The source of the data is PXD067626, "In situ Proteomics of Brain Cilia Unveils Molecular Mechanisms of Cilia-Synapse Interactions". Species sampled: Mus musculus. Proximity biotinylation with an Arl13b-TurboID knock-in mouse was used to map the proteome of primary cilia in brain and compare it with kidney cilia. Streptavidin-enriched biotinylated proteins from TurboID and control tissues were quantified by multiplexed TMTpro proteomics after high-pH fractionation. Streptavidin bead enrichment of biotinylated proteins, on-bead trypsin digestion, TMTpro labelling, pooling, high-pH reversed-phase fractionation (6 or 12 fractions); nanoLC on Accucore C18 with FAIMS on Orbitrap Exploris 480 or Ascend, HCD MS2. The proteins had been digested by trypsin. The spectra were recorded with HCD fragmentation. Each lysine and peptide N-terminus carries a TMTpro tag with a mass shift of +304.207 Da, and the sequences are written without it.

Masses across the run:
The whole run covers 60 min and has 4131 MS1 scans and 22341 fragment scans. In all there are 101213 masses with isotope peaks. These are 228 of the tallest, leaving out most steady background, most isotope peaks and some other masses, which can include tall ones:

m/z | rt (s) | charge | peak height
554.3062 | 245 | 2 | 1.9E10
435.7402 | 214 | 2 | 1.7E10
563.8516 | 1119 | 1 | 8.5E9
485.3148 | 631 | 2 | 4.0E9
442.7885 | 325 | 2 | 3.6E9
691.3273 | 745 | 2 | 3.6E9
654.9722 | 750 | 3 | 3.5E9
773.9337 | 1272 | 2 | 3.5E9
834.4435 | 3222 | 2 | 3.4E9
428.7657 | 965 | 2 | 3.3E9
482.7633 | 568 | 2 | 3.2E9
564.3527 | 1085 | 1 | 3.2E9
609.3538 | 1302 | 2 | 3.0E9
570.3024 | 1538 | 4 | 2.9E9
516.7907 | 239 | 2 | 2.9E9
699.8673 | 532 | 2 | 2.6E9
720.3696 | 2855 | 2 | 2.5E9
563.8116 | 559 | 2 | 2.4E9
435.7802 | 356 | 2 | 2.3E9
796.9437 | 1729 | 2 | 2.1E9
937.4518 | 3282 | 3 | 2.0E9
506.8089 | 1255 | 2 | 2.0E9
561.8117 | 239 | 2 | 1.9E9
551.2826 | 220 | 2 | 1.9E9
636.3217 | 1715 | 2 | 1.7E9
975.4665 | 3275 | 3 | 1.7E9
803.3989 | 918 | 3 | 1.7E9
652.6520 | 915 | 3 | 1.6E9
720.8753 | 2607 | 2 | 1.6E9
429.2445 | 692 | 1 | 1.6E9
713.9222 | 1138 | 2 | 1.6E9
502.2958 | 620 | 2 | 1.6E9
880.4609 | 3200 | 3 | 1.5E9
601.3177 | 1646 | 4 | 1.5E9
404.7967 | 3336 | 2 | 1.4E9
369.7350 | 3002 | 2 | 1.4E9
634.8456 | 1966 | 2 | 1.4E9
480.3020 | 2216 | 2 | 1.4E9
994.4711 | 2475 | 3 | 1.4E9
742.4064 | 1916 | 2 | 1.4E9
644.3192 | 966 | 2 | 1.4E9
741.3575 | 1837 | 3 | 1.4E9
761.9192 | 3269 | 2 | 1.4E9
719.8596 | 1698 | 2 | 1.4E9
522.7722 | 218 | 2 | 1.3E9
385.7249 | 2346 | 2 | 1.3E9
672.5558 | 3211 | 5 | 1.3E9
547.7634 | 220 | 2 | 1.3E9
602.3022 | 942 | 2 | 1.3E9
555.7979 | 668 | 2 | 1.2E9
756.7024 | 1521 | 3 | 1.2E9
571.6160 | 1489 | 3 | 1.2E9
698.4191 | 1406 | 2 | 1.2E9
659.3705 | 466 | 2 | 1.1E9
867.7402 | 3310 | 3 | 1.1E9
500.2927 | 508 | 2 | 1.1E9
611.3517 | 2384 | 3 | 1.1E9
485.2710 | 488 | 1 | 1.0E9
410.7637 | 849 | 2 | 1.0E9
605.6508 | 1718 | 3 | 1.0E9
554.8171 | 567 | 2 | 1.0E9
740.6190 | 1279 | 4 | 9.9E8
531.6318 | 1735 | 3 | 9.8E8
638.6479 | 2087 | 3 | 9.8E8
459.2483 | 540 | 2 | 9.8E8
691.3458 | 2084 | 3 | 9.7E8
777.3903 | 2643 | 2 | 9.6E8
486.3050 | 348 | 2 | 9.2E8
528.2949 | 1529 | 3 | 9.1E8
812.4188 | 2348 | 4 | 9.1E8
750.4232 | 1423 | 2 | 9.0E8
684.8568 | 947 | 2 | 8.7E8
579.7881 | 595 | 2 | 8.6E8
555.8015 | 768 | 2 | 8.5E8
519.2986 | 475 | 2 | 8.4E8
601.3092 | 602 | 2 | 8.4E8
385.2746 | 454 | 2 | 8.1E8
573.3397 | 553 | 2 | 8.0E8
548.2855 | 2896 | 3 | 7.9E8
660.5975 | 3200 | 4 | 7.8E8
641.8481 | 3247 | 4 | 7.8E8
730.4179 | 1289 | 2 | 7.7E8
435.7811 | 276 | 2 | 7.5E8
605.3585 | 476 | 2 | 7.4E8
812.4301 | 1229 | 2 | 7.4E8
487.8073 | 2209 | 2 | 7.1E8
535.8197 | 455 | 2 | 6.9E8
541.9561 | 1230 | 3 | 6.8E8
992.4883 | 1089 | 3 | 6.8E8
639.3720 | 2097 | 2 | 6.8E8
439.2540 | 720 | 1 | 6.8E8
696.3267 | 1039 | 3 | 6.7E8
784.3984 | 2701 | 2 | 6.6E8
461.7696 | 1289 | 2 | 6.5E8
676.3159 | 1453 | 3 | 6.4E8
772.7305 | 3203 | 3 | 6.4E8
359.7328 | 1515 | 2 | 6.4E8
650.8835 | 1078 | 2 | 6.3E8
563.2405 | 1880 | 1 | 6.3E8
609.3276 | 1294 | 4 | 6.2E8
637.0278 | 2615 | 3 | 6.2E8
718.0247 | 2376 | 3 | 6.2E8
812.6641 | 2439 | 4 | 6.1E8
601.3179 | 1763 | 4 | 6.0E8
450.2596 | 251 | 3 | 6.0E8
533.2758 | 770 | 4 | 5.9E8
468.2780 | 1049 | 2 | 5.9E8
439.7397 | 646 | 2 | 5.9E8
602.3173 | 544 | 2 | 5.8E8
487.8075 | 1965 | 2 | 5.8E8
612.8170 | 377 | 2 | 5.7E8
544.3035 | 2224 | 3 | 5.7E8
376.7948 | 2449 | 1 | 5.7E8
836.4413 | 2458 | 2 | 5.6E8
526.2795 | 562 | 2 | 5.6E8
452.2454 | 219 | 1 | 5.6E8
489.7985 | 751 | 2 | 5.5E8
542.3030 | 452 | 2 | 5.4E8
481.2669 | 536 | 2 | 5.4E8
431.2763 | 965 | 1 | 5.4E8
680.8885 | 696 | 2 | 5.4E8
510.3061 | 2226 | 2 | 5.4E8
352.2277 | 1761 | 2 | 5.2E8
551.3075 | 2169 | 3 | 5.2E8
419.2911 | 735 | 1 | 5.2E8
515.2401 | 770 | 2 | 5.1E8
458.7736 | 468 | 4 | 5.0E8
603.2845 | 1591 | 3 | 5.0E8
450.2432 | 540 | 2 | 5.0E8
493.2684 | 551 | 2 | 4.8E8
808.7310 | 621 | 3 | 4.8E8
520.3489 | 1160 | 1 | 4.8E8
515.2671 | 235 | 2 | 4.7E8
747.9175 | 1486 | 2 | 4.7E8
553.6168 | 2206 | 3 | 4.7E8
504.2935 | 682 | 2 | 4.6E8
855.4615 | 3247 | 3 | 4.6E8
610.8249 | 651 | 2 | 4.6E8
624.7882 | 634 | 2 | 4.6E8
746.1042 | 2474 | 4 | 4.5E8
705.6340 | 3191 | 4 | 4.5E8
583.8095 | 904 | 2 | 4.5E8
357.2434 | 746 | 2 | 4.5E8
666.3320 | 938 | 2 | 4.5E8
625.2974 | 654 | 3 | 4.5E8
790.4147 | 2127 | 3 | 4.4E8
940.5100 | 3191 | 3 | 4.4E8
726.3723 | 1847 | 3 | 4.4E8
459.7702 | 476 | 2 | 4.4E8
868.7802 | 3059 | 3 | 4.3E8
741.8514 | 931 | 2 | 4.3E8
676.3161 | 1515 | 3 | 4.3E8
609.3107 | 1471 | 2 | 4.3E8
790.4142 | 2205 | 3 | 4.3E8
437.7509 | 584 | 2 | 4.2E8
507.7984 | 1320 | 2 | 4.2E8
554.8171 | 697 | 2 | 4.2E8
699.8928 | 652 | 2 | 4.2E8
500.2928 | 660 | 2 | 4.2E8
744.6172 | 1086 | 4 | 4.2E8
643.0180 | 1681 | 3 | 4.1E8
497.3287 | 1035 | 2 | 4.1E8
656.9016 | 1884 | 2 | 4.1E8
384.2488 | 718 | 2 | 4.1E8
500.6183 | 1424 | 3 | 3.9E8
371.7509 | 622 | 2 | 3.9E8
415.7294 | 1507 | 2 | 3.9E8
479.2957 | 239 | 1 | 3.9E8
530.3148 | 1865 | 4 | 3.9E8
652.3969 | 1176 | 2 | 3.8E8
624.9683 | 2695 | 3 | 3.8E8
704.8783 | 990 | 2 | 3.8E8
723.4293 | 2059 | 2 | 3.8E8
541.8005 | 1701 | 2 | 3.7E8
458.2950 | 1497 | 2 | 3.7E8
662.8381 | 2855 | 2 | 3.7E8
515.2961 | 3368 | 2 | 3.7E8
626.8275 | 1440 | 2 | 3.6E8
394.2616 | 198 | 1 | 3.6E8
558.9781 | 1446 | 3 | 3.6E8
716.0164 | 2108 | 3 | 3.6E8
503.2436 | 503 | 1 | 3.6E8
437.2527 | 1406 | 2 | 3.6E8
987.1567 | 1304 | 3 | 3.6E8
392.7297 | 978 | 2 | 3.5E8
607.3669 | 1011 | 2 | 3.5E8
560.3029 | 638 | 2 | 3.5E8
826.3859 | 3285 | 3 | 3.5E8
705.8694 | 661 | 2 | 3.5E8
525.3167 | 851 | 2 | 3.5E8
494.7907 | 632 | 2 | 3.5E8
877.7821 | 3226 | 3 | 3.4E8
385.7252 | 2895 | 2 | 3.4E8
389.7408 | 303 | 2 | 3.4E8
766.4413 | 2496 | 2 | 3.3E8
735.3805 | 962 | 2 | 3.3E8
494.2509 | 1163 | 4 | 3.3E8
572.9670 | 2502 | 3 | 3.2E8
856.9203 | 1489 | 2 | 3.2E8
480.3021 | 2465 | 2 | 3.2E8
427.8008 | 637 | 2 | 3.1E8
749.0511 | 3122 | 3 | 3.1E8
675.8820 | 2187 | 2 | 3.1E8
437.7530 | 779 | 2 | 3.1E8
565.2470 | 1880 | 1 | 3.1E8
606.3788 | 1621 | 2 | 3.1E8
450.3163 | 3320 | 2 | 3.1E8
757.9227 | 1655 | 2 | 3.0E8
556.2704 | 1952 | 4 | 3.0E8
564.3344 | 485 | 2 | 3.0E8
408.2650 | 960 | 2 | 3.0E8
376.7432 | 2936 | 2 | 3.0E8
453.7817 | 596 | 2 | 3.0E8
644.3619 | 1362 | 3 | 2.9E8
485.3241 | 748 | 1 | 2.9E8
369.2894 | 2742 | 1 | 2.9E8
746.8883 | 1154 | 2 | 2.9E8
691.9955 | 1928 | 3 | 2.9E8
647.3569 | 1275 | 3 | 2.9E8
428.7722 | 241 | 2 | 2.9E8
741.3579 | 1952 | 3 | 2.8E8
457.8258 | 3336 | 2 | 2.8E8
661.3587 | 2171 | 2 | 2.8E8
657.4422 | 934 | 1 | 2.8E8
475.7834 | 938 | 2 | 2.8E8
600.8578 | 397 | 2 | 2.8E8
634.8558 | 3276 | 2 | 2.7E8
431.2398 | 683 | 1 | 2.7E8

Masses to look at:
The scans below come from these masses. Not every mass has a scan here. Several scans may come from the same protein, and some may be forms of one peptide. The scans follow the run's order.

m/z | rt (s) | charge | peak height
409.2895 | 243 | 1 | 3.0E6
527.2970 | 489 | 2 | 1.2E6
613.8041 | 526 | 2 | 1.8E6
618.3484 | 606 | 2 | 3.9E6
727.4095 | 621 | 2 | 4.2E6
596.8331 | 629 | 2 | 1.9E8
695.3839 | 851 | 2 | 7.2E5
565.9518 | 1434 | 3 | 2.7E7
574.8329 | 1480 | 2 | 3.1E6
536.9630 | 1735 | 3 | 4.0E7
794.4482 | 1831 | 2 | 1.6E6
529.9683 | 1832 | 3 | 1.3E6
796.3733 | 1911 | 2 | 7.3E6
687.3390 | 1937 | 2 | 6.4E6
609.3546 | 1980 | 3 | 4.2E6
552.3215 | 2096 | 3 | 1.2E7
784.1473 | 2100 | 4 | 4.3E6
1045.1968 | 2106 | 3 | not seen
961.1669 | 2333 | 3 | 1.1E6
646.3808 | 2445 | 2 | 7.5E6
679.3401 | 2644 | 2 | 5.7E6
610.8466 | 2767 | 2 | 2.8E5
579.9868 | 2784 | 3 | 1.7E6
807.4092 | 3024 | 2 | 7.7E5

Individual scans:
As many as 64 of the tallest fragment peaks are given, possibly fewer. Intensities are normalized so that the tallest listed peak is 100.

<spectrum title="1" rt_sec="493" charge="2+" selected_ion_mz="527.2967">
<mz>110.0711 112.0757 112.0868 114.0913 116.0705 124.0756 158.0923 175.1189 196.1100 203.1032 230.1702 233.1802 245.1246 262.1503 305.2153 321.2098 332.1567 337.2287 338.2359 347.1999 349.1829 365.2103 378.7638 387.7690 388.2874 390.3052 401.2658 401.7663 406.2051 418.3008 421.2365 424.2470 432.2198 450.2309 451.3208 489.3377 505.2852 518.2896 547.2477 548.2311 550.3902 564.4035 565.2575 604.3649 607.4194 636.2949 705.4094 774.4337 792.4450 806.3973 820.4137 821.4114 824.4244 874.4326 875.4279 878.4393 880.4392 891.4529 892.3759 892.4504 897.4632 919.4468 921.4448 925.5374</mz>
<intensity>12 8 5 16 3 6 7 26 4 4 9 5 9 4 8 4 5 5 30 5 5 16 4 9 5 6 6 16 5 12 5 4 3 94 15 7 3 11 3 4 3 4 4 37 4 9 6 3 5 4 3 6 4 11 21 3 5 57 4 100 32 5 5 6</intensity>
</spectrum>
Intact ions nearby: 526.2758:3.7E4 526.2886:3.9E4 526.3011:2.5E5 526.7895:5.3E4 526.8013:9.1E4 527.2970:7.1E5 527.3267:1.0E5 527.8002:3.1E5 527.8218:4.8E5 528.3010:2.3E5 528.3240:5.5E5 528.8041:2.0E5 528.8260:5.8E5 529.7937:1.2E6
Ion assignments: 112.0868 [imm R-NH3]; 158.0923 [y1-NH3]; 175.1189 [y1]; 245.1246 [y2-NH3]; 262.1503 [y2]; 305.2153 [intact tag]; 332.1567 [y3-NH3]; 349.1829 [y3]; 390.3052 [a1]; 418.3008 [b1]; 432.2198 [y4-H2O]; 450.2309 [y4]; 489.3377 [b2]; 518.2896 [p-H2O^2]; 547.2477 [y5-H2O]; 548.2311 [y5-NH3]; 565.2575 [y5]; 604.3649 [b3]; 636.2949 [y6]; 705.4094 [b4]; 774.4337 [b5-H2O]; 792.4450 [b5]
Best candidate: IADTSSR (0.99)

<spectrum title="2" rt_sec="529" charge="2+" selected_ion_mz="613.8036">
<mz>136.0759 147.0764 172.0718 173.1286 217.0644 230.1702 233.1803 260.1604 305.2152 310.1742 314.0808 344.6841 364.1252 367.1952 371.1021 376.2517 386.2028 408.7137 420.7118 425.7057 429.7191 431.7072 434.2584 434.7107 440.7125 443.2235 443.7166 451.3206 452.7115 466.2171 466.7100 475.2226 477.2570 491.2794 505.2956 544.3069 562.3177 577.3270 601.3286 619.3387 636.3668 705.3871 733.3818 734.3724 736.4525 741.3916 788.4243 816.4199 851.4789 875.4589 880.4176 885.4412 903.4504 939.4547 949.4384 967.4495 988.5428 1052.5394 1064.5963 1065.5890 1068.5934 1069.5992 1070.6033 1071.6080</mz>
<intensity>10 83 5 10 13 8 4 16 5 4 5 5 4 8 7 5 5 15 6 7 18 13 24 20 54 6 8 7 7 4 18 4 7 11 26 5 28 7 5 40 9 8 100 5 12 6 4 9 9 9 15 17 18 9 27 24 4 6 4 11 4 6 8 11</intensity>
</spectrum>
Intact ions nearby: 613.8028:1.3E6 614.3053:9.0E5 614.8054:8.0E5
Ion assignments: 147.0764 [y1]; 172.0718 [int(GN)]; 260.1604 [y2]; 305.2152 [intact tag]; 434.2584 [b1]; 505.2956 [b2]; 544.3069 [b3-H2O]; 562.3177 [b3]; 601.3286 [b4-H2O]; 619.3387 [b4]; 705.3871 [a5]; 733.3818 [b5]; 816.4199 [b6-CH4SO]; 880.4176 [b6]; 903.4504 [b7-CH4SO]; 939.4547 [a7]; 949.4384 [b7-H2O]; 967.4495 [b7]
Best candidate: EAGGNM(ox)SIQ (0.99)

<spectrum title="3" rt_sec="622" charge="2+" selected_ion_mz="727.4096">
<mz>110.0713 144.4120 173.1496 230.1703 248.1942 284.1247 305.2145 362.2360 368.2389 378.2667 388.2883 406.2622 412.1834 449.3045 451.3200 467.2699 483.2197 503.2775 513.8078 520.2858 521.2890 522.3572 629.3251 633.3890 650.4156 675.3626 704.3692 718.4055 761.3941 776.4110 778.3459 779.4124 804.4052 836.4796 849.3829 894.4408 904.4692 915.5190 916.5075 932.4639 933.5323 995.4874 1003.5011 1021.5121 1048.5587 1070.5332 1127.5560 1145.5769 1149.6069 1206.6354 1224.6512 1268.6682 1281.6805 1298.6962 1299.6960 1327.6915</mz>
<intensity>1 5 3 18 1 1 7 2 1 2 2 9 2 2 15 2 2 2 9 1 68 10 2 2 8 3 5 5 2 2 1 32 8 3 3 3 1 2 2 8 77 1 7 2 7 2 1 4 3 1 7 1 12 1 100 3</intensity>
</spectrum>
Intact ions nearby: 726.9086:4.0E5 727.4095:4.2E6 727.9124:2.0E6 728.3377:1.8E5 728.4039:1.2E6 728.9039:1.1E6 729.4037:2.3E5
Ion assignments: 284.1247 [int(PGE)]; 305.2145 [intact tag]; 378.2667 [a1]; 406.2622 [b1]; 412.1834 [int(PGEQ)]; 451.3200 [y1]; 467.2699 [y6^2]; 483.2197 [int(PGEQA)]; 503.2775 [b2-H2O]; 521.2890 [b2]; 522.3572 [y2]; 633.3890 [y3-NH3]; 650.4156 [y3]; 675.3626 [b4]; 718.4055 [p-H2O^2]; 776.4110 [a5]; 804.4052 [b5]; 836.4796 [y5]; 904.4692 [a6]; 915.5190 [y6-H2O]; 916.5075 [y6-NH3]; 932.4639 [b6]; 933.5323 [y6]; 1003.5011 [b7]; 1048.5587 [y7]
Best candidate: TDPGEQAK (0.99)

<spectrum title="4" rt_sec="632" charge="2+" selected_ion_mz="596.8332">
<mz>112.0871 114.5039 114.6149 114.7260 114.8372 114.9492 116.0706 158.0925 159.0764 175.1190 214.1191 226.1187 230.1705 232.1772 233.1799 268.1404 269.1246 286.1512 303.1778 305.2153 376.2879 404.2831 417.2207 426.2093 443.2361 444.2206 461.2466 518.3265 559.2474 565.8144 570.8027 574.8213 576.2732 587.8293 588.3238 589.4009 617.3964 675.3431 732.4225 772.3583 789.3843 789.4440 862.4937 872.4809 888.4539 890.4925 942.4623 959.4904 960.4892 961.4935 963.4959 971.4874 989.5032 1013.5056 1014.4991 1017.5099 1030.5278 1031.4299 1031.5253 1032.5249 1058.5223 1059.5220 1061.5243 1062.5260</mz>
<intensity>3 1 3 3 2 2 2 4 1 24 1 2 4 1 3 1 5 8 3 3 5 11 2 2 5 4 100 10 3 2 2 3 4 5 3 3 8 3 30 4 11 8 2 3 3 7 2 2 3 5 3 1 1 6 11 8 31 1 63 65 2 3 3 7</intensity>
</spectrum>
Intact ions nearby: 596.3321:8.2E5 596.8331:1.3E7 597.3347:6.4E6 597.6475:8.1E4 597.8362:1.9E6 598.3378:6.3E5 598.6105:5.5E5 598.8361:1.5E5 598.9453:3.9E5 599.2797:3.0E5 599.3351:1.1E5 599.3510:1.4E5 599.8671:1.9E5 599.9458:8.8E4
Ion assignments: 112.0871 [imm R-NH3]; 158.0925 [y1-NH3]; 159.0764 [int(GT)]; 175.1190 [y1]; 214.1191 [int(NV)]; 286.1512 [y2-NH3]; 303.1778 [y2]; 305.2153 [intact tag]; 376.2879 [a1]; 404.2831 [b1]; 443.2361 [y4-H2O]; 444.2206 [y4-NH3]; 461.2466 [y4]; 518.3265 [b2]; 559.2474 [y5-NH3]; 576.2732 [y5]; 587.8293 [p-H2O^2]; 588.3238 [p-NH3^2]; 589.4009 [a3]; 617.3964 [b3]; 675.3431 [y6]; 732.4225 [b4]; 772.3583 [y7-NH3]; 789.3843 [y7]; 789.4440 [b5]; 862.4937 [a6]; 872.4809 [b6-H2O]; 890.4925 [b6]
Best candidate: VNVDGTQR (0.99)

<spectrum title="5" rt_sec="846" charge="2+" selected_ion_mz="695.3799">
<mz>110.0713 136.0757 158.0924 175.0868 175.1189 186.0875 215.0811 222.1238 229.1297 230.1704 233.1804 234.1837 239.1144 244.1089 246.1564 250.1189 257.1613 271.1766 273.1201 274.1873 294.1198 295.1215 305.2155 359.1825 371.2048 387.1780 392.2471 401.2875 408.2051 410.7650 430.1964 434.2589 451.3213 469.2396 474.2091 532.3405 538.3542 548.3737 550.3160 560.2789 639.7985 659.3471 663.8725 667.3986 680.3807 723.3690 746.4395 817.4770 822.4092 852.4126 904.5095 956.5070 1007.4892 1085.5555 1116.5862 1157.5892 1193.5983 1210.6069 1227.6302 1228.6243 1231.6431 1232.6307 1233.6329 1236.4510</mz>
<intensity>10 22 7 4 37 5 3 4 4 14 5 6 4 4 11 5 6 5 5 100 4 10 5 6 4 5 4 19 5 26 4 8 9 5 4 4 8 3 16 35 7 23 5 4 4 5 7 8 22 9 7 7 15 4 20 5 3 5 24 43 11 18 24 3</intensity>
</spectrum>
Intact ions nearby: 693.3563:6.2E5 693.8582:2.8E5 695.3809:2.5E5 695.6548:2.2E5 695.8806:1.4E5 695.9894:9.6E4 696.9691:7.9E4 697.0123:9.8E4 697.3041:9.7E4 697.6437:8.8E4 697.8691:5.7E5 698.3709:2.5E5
Ion assignments: 305.2155 [intact tag]; 434.2589 [b1]; 451.3213 [y1]; 538.3542 [y2]; 667.3986 [y3]; 723.3690 [b4]; 852.4126 [b5]; 956.5070 [y6]
Best candidate: ESMAESK (0.90)

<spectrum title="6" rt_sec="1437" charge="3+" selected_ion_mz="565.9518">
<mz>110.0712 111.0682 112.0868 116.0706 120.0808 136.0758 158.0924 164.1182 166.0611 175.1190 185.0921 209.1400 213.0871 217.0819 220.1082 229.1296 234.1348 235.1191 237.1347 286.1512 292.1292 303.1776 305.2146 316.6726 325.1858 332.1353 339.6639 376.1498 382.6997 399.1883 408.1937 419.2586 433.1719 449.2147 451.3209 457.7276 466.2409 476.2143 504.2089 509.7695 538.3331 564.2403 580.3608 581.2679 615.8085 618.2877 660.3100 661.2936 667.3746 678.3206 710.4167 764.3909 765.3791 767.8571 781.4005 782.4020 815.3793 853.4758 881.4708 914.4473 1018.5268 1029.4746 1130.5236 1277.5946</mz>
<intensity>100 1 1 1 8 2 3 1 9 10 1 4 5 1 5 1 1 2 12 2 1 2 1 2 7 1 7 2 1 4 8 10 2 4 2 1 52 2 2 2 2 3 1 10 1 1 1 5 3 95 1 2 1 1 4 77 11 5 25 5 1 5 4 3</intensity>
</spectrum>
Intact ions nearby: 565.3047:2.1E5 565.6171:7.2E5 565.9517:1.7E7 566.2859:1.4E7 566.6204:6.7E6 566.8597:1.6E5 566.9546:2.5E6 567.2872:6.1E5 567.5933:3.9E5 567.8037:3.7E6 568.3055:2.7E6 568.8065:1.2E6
Ion assignments: 110.0712 [imm H]; 112.0868 [imm R-NH3]; 120.0808 [imm F]; 136.0758 [imm Y]; 158.0924 [y1-NH3]; 175.1190 [y1]; 185.0921 [int(PD-CO)]; 209.1400 [int(VH-CO)]; 213.0871 [int(PD)]; 217.0819 [int(TD)]; 229.1296 [y2-NH3]; 235.1191 [int(HP)]; 237.1347 [int(VH)]; 286.1512 [y3-NH3]; 292.1292 [int(YGA)]; 303.1776 [y3]; 305.2146 [intact tag]; 339.6639 [y6^2]; 376.1498 [int(PDY)]; 399.1883 [y7-H2O^2]; 408.1937 [y7^2]; 419.2586 [b1]; 433.1719 [int(PDYG)]; 449.2147 [y4-NH3]; 457.7276 [y8^2]; 466.2409 [y4]; 504.2089 [int(PDYGA)]; 509.7695 [b6^2]; 538.3331 [a2]; 564.2403 [y5-NH3]; 581.2679 [y5]; 615.8085 [b8^2]; 660.3100 [y6-H2O]; 661.2936 [y6-NH3]; 667.3746 [b3]; 678.3206 [y6]; 764.3909 [b4-H2O]; 765.3791 [b4-NH3]; 782.4020 [b4]; 815.3793 [y7]; 853.4758 [a5]; 881.4708 [b5]; 914.4473 [y8]; 1018.5268 [b6]; 1029.4746 [y9]; 1130.5236 [y10]; 1277.5946 [y11]
Best candidate: NFTDVHPDYGAR (0.99)

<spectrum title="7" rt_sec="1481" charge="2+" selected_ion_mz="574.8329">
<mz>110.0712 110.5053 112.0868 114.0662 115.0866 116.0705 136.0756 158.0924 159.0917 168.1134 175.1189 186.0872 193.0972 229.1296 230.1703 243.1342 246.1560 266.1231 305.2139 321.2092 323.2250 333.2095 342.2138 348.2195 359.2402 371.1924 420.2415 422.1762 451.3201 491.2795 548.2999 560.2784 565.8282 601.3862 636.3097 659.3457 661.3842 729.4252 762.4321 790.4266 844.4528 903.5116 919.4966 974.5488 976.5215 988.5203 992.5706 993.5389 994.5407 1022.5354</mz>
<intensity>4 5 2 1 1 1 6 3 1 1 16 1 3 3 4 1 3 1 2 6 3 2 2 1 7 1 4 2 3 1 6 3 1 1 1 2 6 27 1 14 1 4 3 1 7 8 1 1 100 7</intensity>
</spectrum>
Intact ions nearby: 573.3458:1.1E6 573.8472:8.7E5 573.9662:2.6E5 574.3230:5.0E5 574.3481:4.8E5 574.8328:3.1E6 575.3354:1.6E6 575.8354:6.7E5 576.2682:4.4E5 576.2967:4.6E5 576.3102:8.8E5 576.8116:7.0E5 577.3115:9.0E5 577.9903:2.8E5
Ion assignments: 112.0868 [imm R-NH3]; 158.0924 [y1-NH3]; 175.1189 [y1]; 229.1296 [y2-NH3]; 246.1560 [y2]; 305.2139 [intact tag]; 342.2138 [y3-NH3]; 359.2402 [y3]; 371.1924 [int(GALE)]; 420.2415 [b1]; 548.2999 [b3]; 565.8282 [p-H2O^2]; 661.3842 [b4]; 729.4252 [y7]; 762.4321 [a5]; 790.4266 [b5]; 903.5116 [b6]; 974.5488 [b7]
Best candidate: DGALELAR (0.98)

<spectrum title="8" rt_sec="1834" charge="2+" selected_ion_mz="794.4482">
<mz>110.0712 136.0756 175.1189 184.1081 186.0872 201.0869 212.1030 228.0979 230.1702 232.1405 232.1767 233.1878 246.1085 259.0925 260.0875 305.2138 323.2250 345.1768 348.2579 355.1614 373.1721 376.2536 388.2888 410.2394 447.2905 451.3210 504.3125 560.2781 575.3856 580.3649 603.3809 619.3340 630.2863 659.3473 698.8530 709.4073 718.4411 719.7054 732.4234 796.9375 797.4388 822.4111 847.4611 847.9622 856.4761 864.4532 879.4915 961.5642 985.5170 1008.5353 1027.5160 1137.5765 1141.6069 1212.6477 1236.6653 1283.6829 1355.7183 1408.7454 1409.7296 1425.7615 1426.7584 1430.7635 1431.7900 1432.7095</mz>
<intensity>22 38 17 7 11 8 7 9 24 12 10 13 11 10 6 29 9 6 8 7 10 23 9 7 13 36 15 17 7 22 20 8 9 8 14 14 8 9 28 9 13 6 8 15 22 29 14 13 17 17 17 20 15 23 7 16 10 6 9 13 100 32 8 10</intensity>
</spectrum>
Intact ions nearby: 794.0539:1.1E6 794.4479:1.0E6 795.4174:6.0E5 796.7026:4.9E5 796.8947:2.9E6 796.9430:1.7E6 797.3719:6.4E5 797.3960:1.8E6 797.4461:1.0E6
Ion assignments: 305.2138 [intact tag]; 348.2579 [a1]; 376.2536 [b1]; 447.2905 [b2]; 451.3210 [y1]; 504.3125 [b3]; 575.3856 [a4]; 580.3649 [y2]; 603.3809 [b4]; 709.4073 [y3]; 732.4234 [b5]; 856.4761 [y4]; 879.4915 [b6]; 985.5170 [y5]; 1008.5353 [b7]; 1137.5765 [b8]; 1141.6069 [y7]; 1212.6477 [y8]
Best candidate: AAGVEFEEK (0.99)

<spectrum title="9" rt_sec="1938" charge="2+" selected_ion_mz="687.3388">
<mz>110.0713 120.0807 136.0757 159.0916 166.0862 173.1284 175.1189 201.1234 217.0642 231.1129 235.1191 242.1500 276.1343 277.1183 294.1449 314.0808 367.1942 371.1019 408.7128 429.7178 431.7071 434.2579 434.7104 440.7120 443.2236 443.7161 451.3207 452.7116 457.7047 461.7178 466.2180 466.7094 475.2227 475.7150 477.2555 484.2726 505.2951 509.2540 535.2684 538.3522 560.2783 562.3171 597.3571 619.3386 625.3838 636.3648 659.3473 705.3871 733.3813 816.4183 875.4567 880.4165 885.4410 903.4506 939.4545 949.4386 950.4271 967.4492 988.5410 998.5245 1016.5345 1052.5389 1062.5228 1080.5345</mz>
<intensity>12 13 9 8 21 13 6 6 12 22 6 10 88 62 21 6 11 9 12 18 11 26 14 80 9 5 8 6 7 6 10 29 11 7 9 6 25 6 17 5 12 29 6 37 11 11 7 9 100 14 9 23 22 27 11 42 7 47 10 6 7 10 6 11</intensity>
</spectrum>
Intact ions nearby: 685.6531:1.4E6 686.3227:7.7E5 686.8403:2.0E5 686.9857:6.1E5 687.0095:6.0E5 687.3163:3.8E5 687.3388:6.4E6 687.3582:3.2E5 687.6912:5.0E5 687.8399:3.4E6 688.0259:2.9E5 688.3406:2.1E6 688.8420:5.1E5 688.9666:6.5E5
Relative to scan 2, this peptide measures about 147.07 Da heavier. Recurring here: that scan's b1, b2, b3, b4, b5, b6 and b7. Shifted by that mass: that scan's y1 to 294.1449 (y2 here).
Ion assignments: 120.0807 [imm F]; 166.0862 [y1]; 173.1284 [int(SI-CO)]; 201.1234 [int(SI)]; 242.1500 [int(IQ)]; 276.1343 [y2-H2O]; 277.1183 [y2-NH3]; 294.1449 [y2]; 434.2579 [b1]; 505.2951 [b2]; 562.3171 [b3]; 619.3386 [b4]; 705.3871 [a5]; 733.3813 [b5]; 816.4183 [b6-CH4SO]; 880.4165 [b6]; 903.4506 [b7-CH4SO]; 939.4545 [a7]; 949.4386 [b7-H2O]; 950.4271 [b7-NH3]; 967.4492 [b7]; 1016.5345 [b8-CH4SO]; 1052.5389 [a8]; 1062.5228 [b8-H2O]; 1080.5345 [b8]
Best candidate: EAGGNM(ox)SIQF (0.99)

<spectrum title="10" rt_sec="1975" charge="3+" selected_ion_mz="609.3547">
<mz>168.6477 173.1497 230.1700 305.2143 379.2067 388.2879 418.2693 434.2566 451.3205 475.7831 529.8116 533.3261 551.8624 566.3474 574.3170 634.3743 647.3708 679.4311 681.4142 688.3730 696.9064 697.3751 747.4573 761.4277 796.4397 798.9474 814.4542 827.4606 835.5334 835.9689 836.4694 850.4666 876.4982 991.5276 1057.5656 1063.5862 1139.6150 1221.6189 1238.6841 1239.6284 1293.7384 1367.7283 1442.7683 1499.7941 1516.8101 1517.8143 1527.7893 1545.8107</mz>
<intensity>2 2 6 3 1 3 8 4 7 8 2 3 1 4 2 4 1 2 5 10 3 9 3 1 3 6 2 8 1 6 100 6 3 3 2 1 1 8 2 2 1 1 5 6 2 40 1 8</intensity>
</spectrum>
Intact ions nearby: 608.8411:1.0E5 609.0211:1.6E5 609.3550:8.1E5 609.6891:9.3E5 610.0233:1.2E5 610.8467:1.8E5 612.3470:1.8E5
Ion assignments: 305.2143 [intact tag]; 418.2693 [y4^2]; 434.2566 [b1]; 451.3205 [y1]; 475.7831 [y5^2]; 533.3261 [b2]; 566.3474 [y2]; 574.3170 [b7^2]; 634.3743 [b3]; 647.3708 [y8^2]; 679.4311 [y3]; 688.3730 [b9^2]; 696.9064 [y9^2]; 747.4573 [b4]; 835.5334 [y4]; 876.4982 [b5]; 991.5276 [b6]; 1293.7384 [y8]
Best candidate: EVTLEDRLDK (0.99)

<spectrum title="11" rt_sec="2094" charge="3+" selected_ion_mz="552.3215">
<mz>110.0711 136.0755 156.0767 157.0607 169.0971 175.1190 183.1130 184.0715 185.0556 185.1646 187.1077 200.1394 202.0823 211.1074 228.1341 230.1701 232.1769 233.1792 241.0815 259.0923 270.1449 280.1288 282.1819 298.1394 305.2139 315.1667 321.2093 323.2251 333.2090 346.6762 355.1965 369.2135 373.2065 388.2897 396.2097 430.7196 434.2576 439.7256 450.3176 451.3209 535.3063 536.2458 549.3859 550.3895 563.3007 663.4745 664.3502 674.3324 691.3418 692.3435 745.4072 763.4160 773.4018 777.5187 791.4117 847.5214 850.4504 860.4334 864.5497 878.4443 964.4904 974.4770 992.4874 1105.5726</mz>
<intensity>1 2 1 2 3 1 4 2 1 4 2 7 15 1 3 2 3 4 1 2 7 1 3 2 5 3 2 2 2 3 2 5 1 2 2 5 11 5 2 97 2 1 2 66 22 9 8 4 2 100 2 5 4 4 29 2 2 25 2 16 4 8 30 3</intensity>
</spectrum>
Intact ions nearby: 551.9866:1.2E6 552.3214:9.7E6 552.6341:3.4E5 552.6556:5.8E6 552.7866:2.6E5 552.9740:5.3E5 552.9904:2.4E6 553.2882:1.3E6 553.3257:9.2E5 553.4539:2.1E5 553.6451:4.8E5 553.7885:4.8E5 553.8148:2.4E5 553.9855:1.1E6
Ion assignments: 169.0971 [int(VS-H2O)]; 184.0715 [int(SN-H2O)]; 187.1077 [int(VS)]; 200.1394 [int(NL-CO)]; 202.0823 [int(SN)]; 228.1341 [int(NL)]; 241.0815 [int(EE-H2O)]; 259.0923 [int(EE)]; 305.2139 [intact tag]; 315.1667 [int(SNL)]; 434.2576 [b1]; 451.3209 [y1]; 535.3063 [a2]; 550.3895 [y2]; 563.3007 [b2]; 663.4745 [y3]; 664.3502 [a3]; 674.3324 [b3-H2O]; 692.3435 [b3]; 763.4160 [a4]; 773.4018 [b4-H2O]; 777.5187 [y4]; 791.4117 [b4]; 847.5214 [y5-NH3]; 850.4504 [a5]; 860.4334 [b5-H2O]; 864.5497 [y5]; 878.4443 [b5]; 964.4904 [a6]; 974.4770 [b6-H2O]; 992.4874 [b6]; 1105.5726 [b7]
Best candidate: EEEVSNLVK (0.99)

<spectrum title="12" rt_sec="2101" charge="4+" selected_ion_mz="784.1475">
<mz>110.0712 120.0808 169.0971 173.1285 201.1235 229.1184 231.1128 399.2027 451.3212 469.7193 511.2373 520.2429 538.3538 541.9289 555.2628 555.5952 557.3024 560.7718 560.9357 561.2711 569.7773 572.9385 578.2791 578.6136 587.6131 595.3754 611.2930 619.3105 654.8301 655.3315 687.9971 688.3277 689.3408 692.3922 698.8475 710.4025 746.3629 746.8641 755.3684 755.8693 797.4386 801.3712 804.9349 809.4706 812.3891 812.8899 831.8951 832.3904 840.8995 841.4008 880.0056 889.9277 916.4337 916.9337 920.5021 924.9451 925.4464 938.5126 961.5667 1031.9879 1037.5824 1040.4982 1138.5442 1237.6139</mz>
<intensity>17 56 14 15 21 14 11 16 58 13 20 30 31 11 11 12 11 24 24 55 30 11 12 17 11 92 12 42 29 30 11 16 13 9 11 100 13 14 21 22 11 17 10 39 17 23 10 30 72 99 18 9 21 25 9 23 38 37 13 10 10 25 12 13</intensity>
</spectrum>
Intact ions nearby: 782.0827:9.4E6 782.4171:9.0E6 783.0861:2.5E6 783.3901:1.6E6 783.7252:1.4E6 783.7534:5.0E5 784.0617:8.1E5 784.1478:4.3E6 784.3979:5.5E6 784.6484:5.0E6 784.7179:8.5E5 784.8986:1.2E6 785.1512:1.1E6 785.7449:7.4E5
Ion assignments: 110.0712 [imm H]; 120.0808 [imm F]; 169.0971 [int(PA)]; 173.1285 [int(TV-CO)]; 201.1235 [int(TV)]; 229.1184 [int(VE)]; 451.3212 [y1]; 469.7193 [b5^2]; 511.2373 [b6-H2O^2]; 520.2429 [b6^2]; 538.3538 [y2]; 541.9289 [b12^3]; 557.3024 [b2]; 560.7718 [b7-H2O^2]; 560.9357 [b13^3]; 569.7773 [b7^2]; 595.3754 [y3]; 619.3105 [b8^2]; 654.8301 [b9^2]; 655.3315 [b9^2+i]; 689.3408 [b10-H2O^2]; 692.3922 [y4-H2O]; 710.4025 [y4]; 746.3629 [b11-H2O^2]; 746.8641 [b11-H2O^2+i]; 755.3684 [b11^2]; 755.8693 [b11^2+i]; 801.3712 [b4]; 809.4706 [y5]; 812.3891 [b12^2]; 812.8899 [b12^2+i]; 831.8951 [b13-H2O^2]; 832.3904 [b13-NH3^2]; 840.8995 [b13^2]; 841.4008 [b13^2+i]; 916.4337 [b15-NH3^2]; 916.9337 [b15-NH3^2+i]; 920.5021 [y6-H2O]; 924.9451 [b15^2]; 925.4464 [b15^2+i]; 938.5126 [y6]; 1037.5824 [y7]; 1040.4982 [b17-NH3^2]; 1138.5442 [b7]; 1237.6139 [b8]
Best candidate: HDEDHTVVASNNGPAFTVEVDGSK (0.99)

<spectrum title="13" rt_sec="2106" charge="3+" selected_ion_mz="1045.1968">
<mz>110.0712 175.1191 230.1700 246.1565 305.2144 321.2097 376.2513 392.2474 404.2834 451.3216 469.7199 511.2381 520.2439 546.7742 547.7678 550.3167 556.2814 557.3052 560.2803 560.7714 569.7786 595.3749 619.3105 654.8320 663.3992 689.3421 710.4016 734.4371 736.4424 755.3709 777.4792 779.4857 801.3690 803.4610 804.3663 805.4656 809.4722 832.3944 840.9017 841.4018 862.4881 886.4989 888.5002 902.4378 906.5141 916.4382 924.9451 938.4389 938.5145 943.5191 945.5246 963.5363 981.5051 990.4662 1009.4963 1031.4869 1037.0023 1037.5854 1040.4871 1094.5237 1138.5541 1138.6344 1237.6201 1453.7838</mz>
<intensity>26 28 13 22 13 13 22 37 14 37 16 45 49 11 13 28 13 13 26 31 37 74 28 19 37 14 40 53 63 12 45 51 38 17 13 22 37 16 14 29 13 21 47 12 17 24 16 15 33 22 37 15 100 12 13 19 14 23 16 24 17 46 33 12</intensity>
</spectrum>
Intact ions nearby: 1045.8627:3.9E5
Same neutral mass as scan 12, in a different charge state and at about the same time. The peaks in common include scan 12's b13^2, b15^2, y1, y3, y4, y5, y6 and y7.
Ion assignments: 110.0712 [imm H]; 305.2144 [intact tag]; 451.3216 [y1]; 469.7199 [b5^2]; 511.2381 [b6-H2O^2]; 520.2439 [b6^2]; 557.3052 [b2]; 560.7714 [b7-H2O^2]; 569.7786 [b7^2]; 595.3749 [y3]; 619.3105 [b8^2]; 654.8320 [b9^2]; 689.3421 [b10-H2O^2]; 710.4016 [y4]; 755.3709 [b11^2]; 801.3690 [b4]; 809.4722 [y5]; 832.3944 [b13-NH3^2]; 840.9017 [b13^2]; 916.4382 [b15-NH3^2]; 924.9451 [b15^2]; 938.4389 [b5]; 938.5145 [y6]; 1037.5854 [y7]; 1040.4871 [b17-NH3^2]; 1138.5541 [b7]; 1138.6344 [y8]; 1237.6201 [b8]; 1453.7838 [y11]
Best candidate: HDEDHTVVASNNGPAFTVEVDGSK (0.99)

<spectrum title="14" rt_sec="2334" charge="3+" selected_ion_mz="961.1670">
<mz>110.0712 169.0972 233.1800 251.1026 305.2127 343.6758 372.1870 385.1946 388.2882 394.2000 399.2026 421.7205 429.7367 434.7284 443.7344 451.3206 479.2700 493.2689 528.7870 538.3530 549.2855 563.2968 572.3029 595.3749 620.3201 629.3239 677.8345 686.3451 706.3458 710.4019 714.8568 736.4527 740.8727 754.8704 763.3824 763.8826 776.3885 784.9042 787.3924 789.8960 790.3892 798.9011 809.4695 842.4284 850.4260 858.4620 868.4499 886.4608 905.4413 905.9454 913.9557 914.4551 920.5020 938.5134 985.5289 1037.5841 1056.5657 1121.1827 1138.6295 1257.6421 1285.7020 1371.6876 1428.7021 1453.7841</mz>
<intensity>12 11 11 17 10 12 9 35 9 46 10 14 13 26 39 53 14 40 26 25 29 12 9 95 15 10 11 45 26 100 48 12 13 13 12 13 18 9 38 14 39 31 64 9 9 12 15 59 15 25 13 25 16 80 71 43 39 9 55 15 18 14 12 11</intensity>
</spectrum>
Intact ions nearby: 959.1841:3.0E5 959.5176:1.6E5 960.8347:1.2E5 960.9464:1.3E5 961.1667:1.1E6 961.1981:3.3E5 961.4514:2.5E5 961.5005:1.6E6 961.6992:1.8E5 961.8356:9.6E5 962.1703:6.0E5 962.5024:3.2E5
Relative to scan 12, the neutral mass is about 252.08 Da lighter. Shared peaks include scan 12's y1, y2, y3, y4, y5, y6 and y7. Moved by the same mass, divided by the ion's charge: that scan's b4 to 549.2855 (b2 here), b5^2 to 343.6758 (b3^2 here), b6^2 to 394.2000 (b4^2 here), b7 to 886.4608 (b5 here), b7^2 to 443.7344 (b5^2 here).
Ion assignments: 110.0712 [imm H]; 169.0972 [int(PA)]; 305.2127 [intact tag]; 343.6758 [b3^2]; 372.1870 [int(VASN)]; 385.1946 [b4-H2O^2]; 394.2000 [b4^2]; 434.7284 [b5-H2O^2]; 443.7344 [b5^2]; 451.3206 [y1]; 493.2689 [b6^2]; 528.7870 [b7^2]; 538.3530 [y2]; 549.2855 [b2]; 563.2968 [b8-H2O^2]; 572.3029 [b8^2]; 595.3749 [y3]; 620.3201 [b9-H2O^2]; 629.3239 [b9^2]; 677.8345 [b10-NH3^2]; 686.3451 [b3]; 706.3458 [b11-NH3^2]; 710.4019 [y4]; 714.8568 [b11^2]; 754.8704 [b12-NH3^2]; 763.3824 [b12^2]; 763.8826 [b12^2+i]; 787.3924 [b4]; 789.8960 [b13-H2O^2]; 790.3892 [b13-NH3^2]; 798.9011 [b13^2]; 809.4695 [y5]; 858.4620 [a5]; 868.4499 [b5-H2O]; 886.4608 [b5]; 913.9557 [b15-H2O^2]; 914.4551 [b15-NH3^2]; 920.5020 [y6-H2O]; 938.5134 [y6]; 985.5289 [b6]; 1037.5841 [y7]; 1056.5657 [b7]; 1138.6295 [y8]; 1257.6421 [b9]; 1285.7020 [y9]; 1371.6876 [b10]; 1428.7021 [b11]; 1453.7841 [y11]
Best candidate: EDHTVVASNNGPAFTVEVDGSK (0.99)

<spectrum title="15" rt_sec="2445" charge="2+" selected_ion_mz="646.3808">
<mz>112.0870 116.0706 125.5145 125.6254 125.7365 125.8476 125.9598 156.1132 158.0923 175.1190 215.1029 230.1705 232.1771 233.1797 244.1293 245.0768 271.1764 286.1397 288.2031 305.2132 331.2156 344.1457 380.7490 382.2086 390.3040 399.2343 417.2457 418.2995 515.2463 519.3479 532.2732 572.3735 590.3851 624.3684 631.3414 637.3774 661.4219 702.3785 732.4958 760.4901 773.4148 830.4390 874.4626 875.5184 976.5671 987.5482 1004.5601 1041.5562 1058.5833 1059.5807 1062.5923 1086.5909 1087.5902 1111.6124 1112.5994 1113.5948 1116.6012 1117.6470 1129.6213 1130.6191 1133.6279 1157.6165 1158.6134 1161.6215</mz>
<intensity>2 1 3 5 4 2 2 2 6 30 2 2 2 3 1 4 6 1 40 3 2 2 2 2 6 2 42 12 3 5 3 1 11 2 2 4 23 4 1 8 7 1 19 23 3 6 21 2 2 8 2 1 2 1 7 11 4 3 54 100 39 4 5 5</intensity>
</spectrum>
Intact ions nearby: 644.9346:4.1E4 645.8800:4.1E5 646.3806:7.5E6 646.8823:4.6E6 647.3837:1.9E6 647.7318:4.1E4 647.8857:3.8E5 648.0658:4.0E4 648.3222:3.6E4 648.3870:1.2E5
Ion assignments: 112.0870 [imm R-NH3]; 158.0923 [y1-NH3]; 175.1190 [y1]; 215.1029 [int(VD)]; 244.1293 [int(TAA)]; 245.0768 [int(DE)]; 271.1764 [y2-NH3]; 286.1397 [int(AVD)]; 288.2031 [y2]; 305.2132 [intact tag]; 344.1457 [int(VDE)]; 390.3040 [a1]; 399.2343 [y3-H2O]; 417.2457 [y3]; 418.2995 [b1]; 515.2463 [y4-NH3]; 519.3479 [b2]; 532.2732 [y4]; 572.3735 [b3-H2O]; 590.3851 [b3]; 631.3414 [y5]; 637.3774 [p-H2O^2]; 661.4219 [b4]; 702.3785 [y6]; 732.4958 [a5]; 760.4901 [b5]; 773.4148 [y7]; 874.4626 [y8]; 875.5184 [b6]; 976.5671 [a7]; 1004.5601 [b7]; 1117.6470 [b8]
Best candidate: LTAAVDELR (0.99)

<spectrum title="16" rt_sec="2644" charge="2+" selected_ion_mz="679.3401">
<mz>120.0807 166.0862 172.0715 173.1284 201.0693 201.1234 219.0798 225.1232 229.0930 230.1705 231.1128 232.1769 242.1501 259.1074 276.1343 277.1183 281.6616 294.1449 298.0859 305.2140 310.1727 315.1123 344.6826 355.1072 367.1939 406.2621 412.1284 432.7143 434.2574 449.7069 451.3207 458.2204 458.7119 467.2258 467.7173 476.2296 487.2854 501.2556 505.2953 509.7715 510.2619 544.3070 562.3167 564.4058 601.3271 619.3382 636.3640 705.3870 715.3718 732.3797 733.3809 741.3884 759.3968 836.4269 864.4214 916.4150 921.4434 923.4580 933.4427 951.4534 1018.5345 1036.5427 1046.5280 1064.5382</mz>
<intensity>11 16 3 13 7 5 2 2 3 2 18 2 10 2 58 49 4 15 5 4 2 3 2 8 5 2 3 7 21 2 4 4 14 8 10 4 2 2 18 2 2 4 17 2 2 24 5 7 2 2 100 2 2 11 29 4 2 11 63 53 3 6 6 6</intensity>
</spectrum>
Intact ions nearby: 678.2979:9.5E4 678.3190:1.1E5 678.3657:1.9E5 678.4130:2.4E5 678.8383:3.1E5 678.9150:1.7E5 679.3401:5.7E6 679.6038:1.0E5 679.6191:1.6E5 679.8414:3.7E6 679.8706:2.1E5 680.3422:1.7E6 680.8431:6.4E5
Relative to scan 9, the neutral mass is about 16.00 Da lighter. The peaks in common include that scan's b1, b2, b3, b4, b5, y1 and y2. Moved by the same mass: that scan's b6 to 864.4214, b7 to 951.4534, b8 to 1064.5382.
Ion assignments: 120.0807 [imm F]; 166.0862 [y1]; 172.0715 [int(GN)]; 173.1284 [int(SI-CO)]; 201.0693 [int(MS-H2O)]; 201.1234 [int(SI)]; 219.0798 [int(MS)]; 229.0930 [int(GGN)]; 242.1501 [int(IQ)]; 276.1343 [y2-H2O]; 277.1183 [y2-NH3]; 294.1449 [y2]; 305.2140 [intact tag]; 406.2621 [a1]; 434.2574 [b1]; 487.2854 [b2-H2O]; 505.2953 [b2]; 544.3070 [b3-H2O]; 562.3167 [b3]; 601.3271 [b4-H2O]; 619.3382 [b4]; 705.3870 [a5]; 715.3718 [b5-H2O]; 733.3809 [b5]; 836.4269 [a6]; 864.4214 [b6]; 923.4580 [a7]; 933.4427 [b7-H2O]; 951.4534 [b7]; 1036.5427 [a8]; 1046.5280 [b8-H2O]; 1064.5382 [b8]
Best candidate: EAGGNMSIQF (0.99)

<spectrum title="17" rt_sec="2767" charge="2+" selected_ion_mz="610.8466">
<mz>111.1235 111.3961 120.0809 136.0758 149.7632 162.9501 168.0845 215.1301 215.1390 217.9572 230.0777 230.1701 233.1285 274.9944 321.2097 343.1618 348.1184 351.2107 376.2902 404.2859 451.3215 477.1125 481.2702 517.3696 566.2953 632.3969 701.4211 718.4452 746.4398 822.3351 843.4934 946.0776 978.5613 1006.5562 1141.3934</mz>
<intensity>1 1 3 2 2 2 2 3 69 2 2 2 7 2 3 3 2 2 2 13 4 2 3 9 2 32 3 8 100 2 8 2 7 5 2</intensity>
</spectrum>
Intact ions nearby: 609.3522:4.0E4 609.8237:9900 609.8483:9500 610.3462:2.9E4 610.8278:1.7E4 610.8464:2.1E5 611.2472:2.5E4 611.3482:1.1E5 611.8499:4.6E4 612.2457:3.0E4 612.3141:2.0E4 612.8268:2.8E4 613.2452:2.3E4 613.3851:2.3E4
Ion assignments: 136.0758 [imm Y]; 215.1390 [y2]; 230.0777 [int(DN)]; 343.1618 [int(LDN)]; 376.2902 [a1]; 404.2859 [b1]; 517.3696 [b2]; 632.3969 [b3]; 718.4452 [a4]; 746.4398 [b4]; 843.4934 [b5]; 978.5613 [a6]; 1006.5562 [b6]
Best candidate: VLDNPYPV (0.99)

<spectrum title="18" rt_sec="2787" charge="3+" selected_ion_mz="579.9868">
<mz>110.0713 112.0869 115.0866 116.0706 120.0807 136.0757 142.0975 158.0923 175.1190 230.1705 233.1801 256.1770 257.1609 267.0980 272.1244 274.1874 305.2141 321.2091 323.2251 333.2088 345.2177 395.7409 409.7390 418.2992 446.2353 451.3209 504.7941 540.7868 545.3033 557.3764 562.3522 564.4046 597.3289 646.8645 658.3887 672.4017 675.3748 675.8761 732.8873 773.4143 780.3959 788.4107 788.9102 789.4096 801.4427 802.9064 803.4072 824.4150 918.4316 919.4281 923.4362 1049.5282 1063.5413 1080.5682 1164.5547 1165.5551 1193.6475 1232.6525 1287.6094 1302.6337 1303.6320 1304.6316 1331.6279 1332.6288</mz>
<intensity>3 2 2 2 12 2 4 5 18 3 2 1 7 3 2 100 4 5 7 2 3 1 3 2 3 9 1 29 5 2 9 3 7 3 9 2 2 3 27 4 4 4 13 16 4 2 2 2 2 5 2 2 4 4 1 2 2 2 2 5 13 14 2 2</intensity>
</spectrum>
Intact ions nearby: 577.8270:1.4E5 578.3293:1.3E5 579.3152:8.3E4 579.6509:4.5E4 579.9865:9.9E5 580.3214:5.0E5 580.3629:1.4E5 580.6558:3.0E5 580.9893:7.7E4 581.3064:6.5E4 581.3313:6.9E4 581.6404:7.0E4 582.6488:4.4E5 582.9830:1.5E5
Ion assignments: 112.0869 [imm R-NH3]; 120.0807 [imm F]; 158.0923 [y1-NH3]; 175.1190 [y1]; 256.1770 [y2-H2O]; 257.1609 [y2-NH3]; 272.1244 [int(VGD)]; 274.1874 [y2]; 305.2141 [intact tag]; 345.2177 [b3^2]; 409.7390 [b4^2]; 418.2992 [b1]; 446.2353 [y4]; 540.7868 [b6^2]; 545.3033 [y5]; 557.3764 [b2-NH3]; 597.3289 [b7^2]; 646.8645 [b8^2]; 658.3887 [y6]; 672.4017 [b3-NH3]; 675.3748 [b9^2]; 732.8873 [b10^2]; 773.4143 [y7]; 801.4427 [b4-NH3]; 1049.5282 [y9]; 1063.5413 [b6-NH3]; 1080.5682 [b6]; 1164.5547 [y10]; 1165.5551 [y10+i]; 1193.6475 [b7]; 1303.6320 [y11-NH3]; 1304.6316 [y11-NH3+i]
Best candidate: LRDEFDIVGDVR (0.99)

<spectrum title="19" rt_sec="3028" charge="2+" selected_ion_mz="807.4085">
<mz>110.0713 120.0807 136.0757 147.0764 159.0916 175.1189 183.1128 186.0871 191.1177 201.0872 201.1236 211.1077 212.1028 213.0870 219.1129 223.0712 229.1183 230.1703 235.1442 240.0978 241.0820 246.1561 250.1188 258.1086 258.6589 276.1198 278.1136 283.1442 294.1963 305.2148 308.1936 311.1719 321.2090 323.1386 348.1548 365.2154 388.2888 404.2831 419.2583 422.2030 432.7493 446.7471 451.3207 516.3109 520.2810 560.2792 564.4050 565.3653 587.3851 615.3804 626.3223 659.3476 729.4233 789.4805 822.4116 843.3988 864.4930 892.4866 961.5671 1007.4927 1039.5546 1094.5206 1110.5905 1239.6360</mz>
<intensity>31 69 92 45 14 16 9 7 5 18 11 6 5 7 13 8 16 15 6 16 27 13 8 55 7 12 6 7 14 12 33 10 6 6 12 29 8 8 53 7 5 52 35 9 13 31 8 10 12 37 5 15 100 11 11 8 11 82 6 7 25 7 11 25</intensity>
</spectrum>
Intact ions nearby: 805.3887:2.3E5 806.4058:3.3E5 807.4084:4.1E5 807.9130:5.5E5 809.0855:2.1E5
Ion assignments: 120.0807 [imm F]; 136.0757 [imm Y]; 147.0764 [y1]; 191.1177 [int(FA-CO)]; 201.0872 [int(AE)]; 201.1236 [int(EV-CO)]; 211.1077 [int(EV-H2O)]; 219.1129 [int(FA)]; 229.1183 [int(EV)]; 250.1188 [int(NY-CO)]; 258.1086 [y2-H2O]; 276.1198 [y2]; 278.1136 [int(NY)]; 305.2148 [intact tag]; 311.1719 [int(PVN)]; 348.1548 [int(FAE)]; 419.2583 [b1]; 516.3109 [b2]; 587.3851 [a3]; 615.3804 [b3]; 729.4233 [b4]; 864.4930 [a5]; 892.4866 [b5]; 1039.5546 [b6]; 1110.5905 [b7]; 1239.6360 [b8]
Best candidate: NPVNYFAEVEQ (0.99)

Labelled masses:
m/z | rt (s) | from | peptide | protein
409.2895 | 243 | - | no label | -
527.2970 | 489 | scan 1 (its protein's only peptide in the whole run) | IADTSSR | Ubr4 (rests on one peptide)
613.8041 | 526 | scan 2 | EAGGNM(ox)SIQ | Pcca
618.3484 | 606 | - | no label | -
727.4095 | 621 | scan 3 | TDPGEQAK | C3 of Bos taurus, a contaminant
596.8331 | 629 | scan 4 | VNVDGTQR | Pcca
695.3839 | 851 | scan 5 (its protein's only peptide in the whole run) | ESMAESK | Oga (rests on one peptide)
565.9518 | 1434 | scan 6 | NFTDVHPDYGAR | Cat
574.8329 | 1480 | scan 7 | DGALELAR | C3 of Bos taurus, a contaminant
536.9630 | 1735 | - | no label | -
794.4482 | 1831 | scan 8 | AAGVEFEEK | Gsta1 (or a close relative)
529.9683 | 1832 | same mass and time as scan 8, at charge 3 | AAGVEFEEK | Gsta1 (or a close relative)
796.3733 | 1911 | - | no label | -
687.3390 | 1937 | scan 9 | EAGGNM(ox)SIQF | Pcca
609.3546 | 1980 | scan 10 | EVTLEDRLDK | C3 of Bos taurus, a contaminant
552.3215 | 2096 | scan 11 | EEEVSNLVK | Pecr
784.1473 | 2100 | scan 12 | HDEDHTVVASNNGPAFTVEVDGSK | Pcca
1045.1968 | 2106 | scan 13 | HDEDHTVVASNNGPAFTVEVDGSK | Pcca
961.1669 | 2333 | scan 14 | EDHTVVASNNGPAFTVEVDGSK | Pcca
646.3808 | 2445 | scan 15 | LTAAVDELR | Pecr
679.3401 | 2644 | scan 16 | EAGGNMSIQF | Pcca
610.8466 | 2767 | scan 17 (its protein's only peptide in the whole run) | VLDNPYPV | Gss (rests on one peptide)
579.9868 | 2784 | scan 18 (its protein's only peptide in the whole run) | LRDEFDIVGDVR | Agxt2 (rests on one peptide)
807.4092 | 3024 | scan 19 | NPVNYFAEVEQ | Cat

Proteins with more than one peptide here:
- Scans 2, 4, 9, 12, 13, 14 and 16: 5 peptides of Propionyl-CoA carboxylase alpha chain, mitochondrial (Pcca, Q91ZA3). These scans cover residues 562-585, 601-608 and 616-625 of its 724 residues.
- Scans 3, 7 and 10: 3 peptides of Complement C3 (C3, Q2UVX4, Bos taurus), a common contaminant. These scans cover residues 477-484, 739-746 and 1524-1533 of its 1661 residues.
- Scans 6 and 19: 2 peptides of Catalase (Cat, P24270). These scans cover residues 321-331 and 481-492 of its 527 residues.
- Scans 11 and 15: 2 peptides of Peroxisomal trans-2-enoyl-CoA reductase (Pecr, Q99MZ7). These scans cover residues 55-63 and 84-92 of its 303 residues.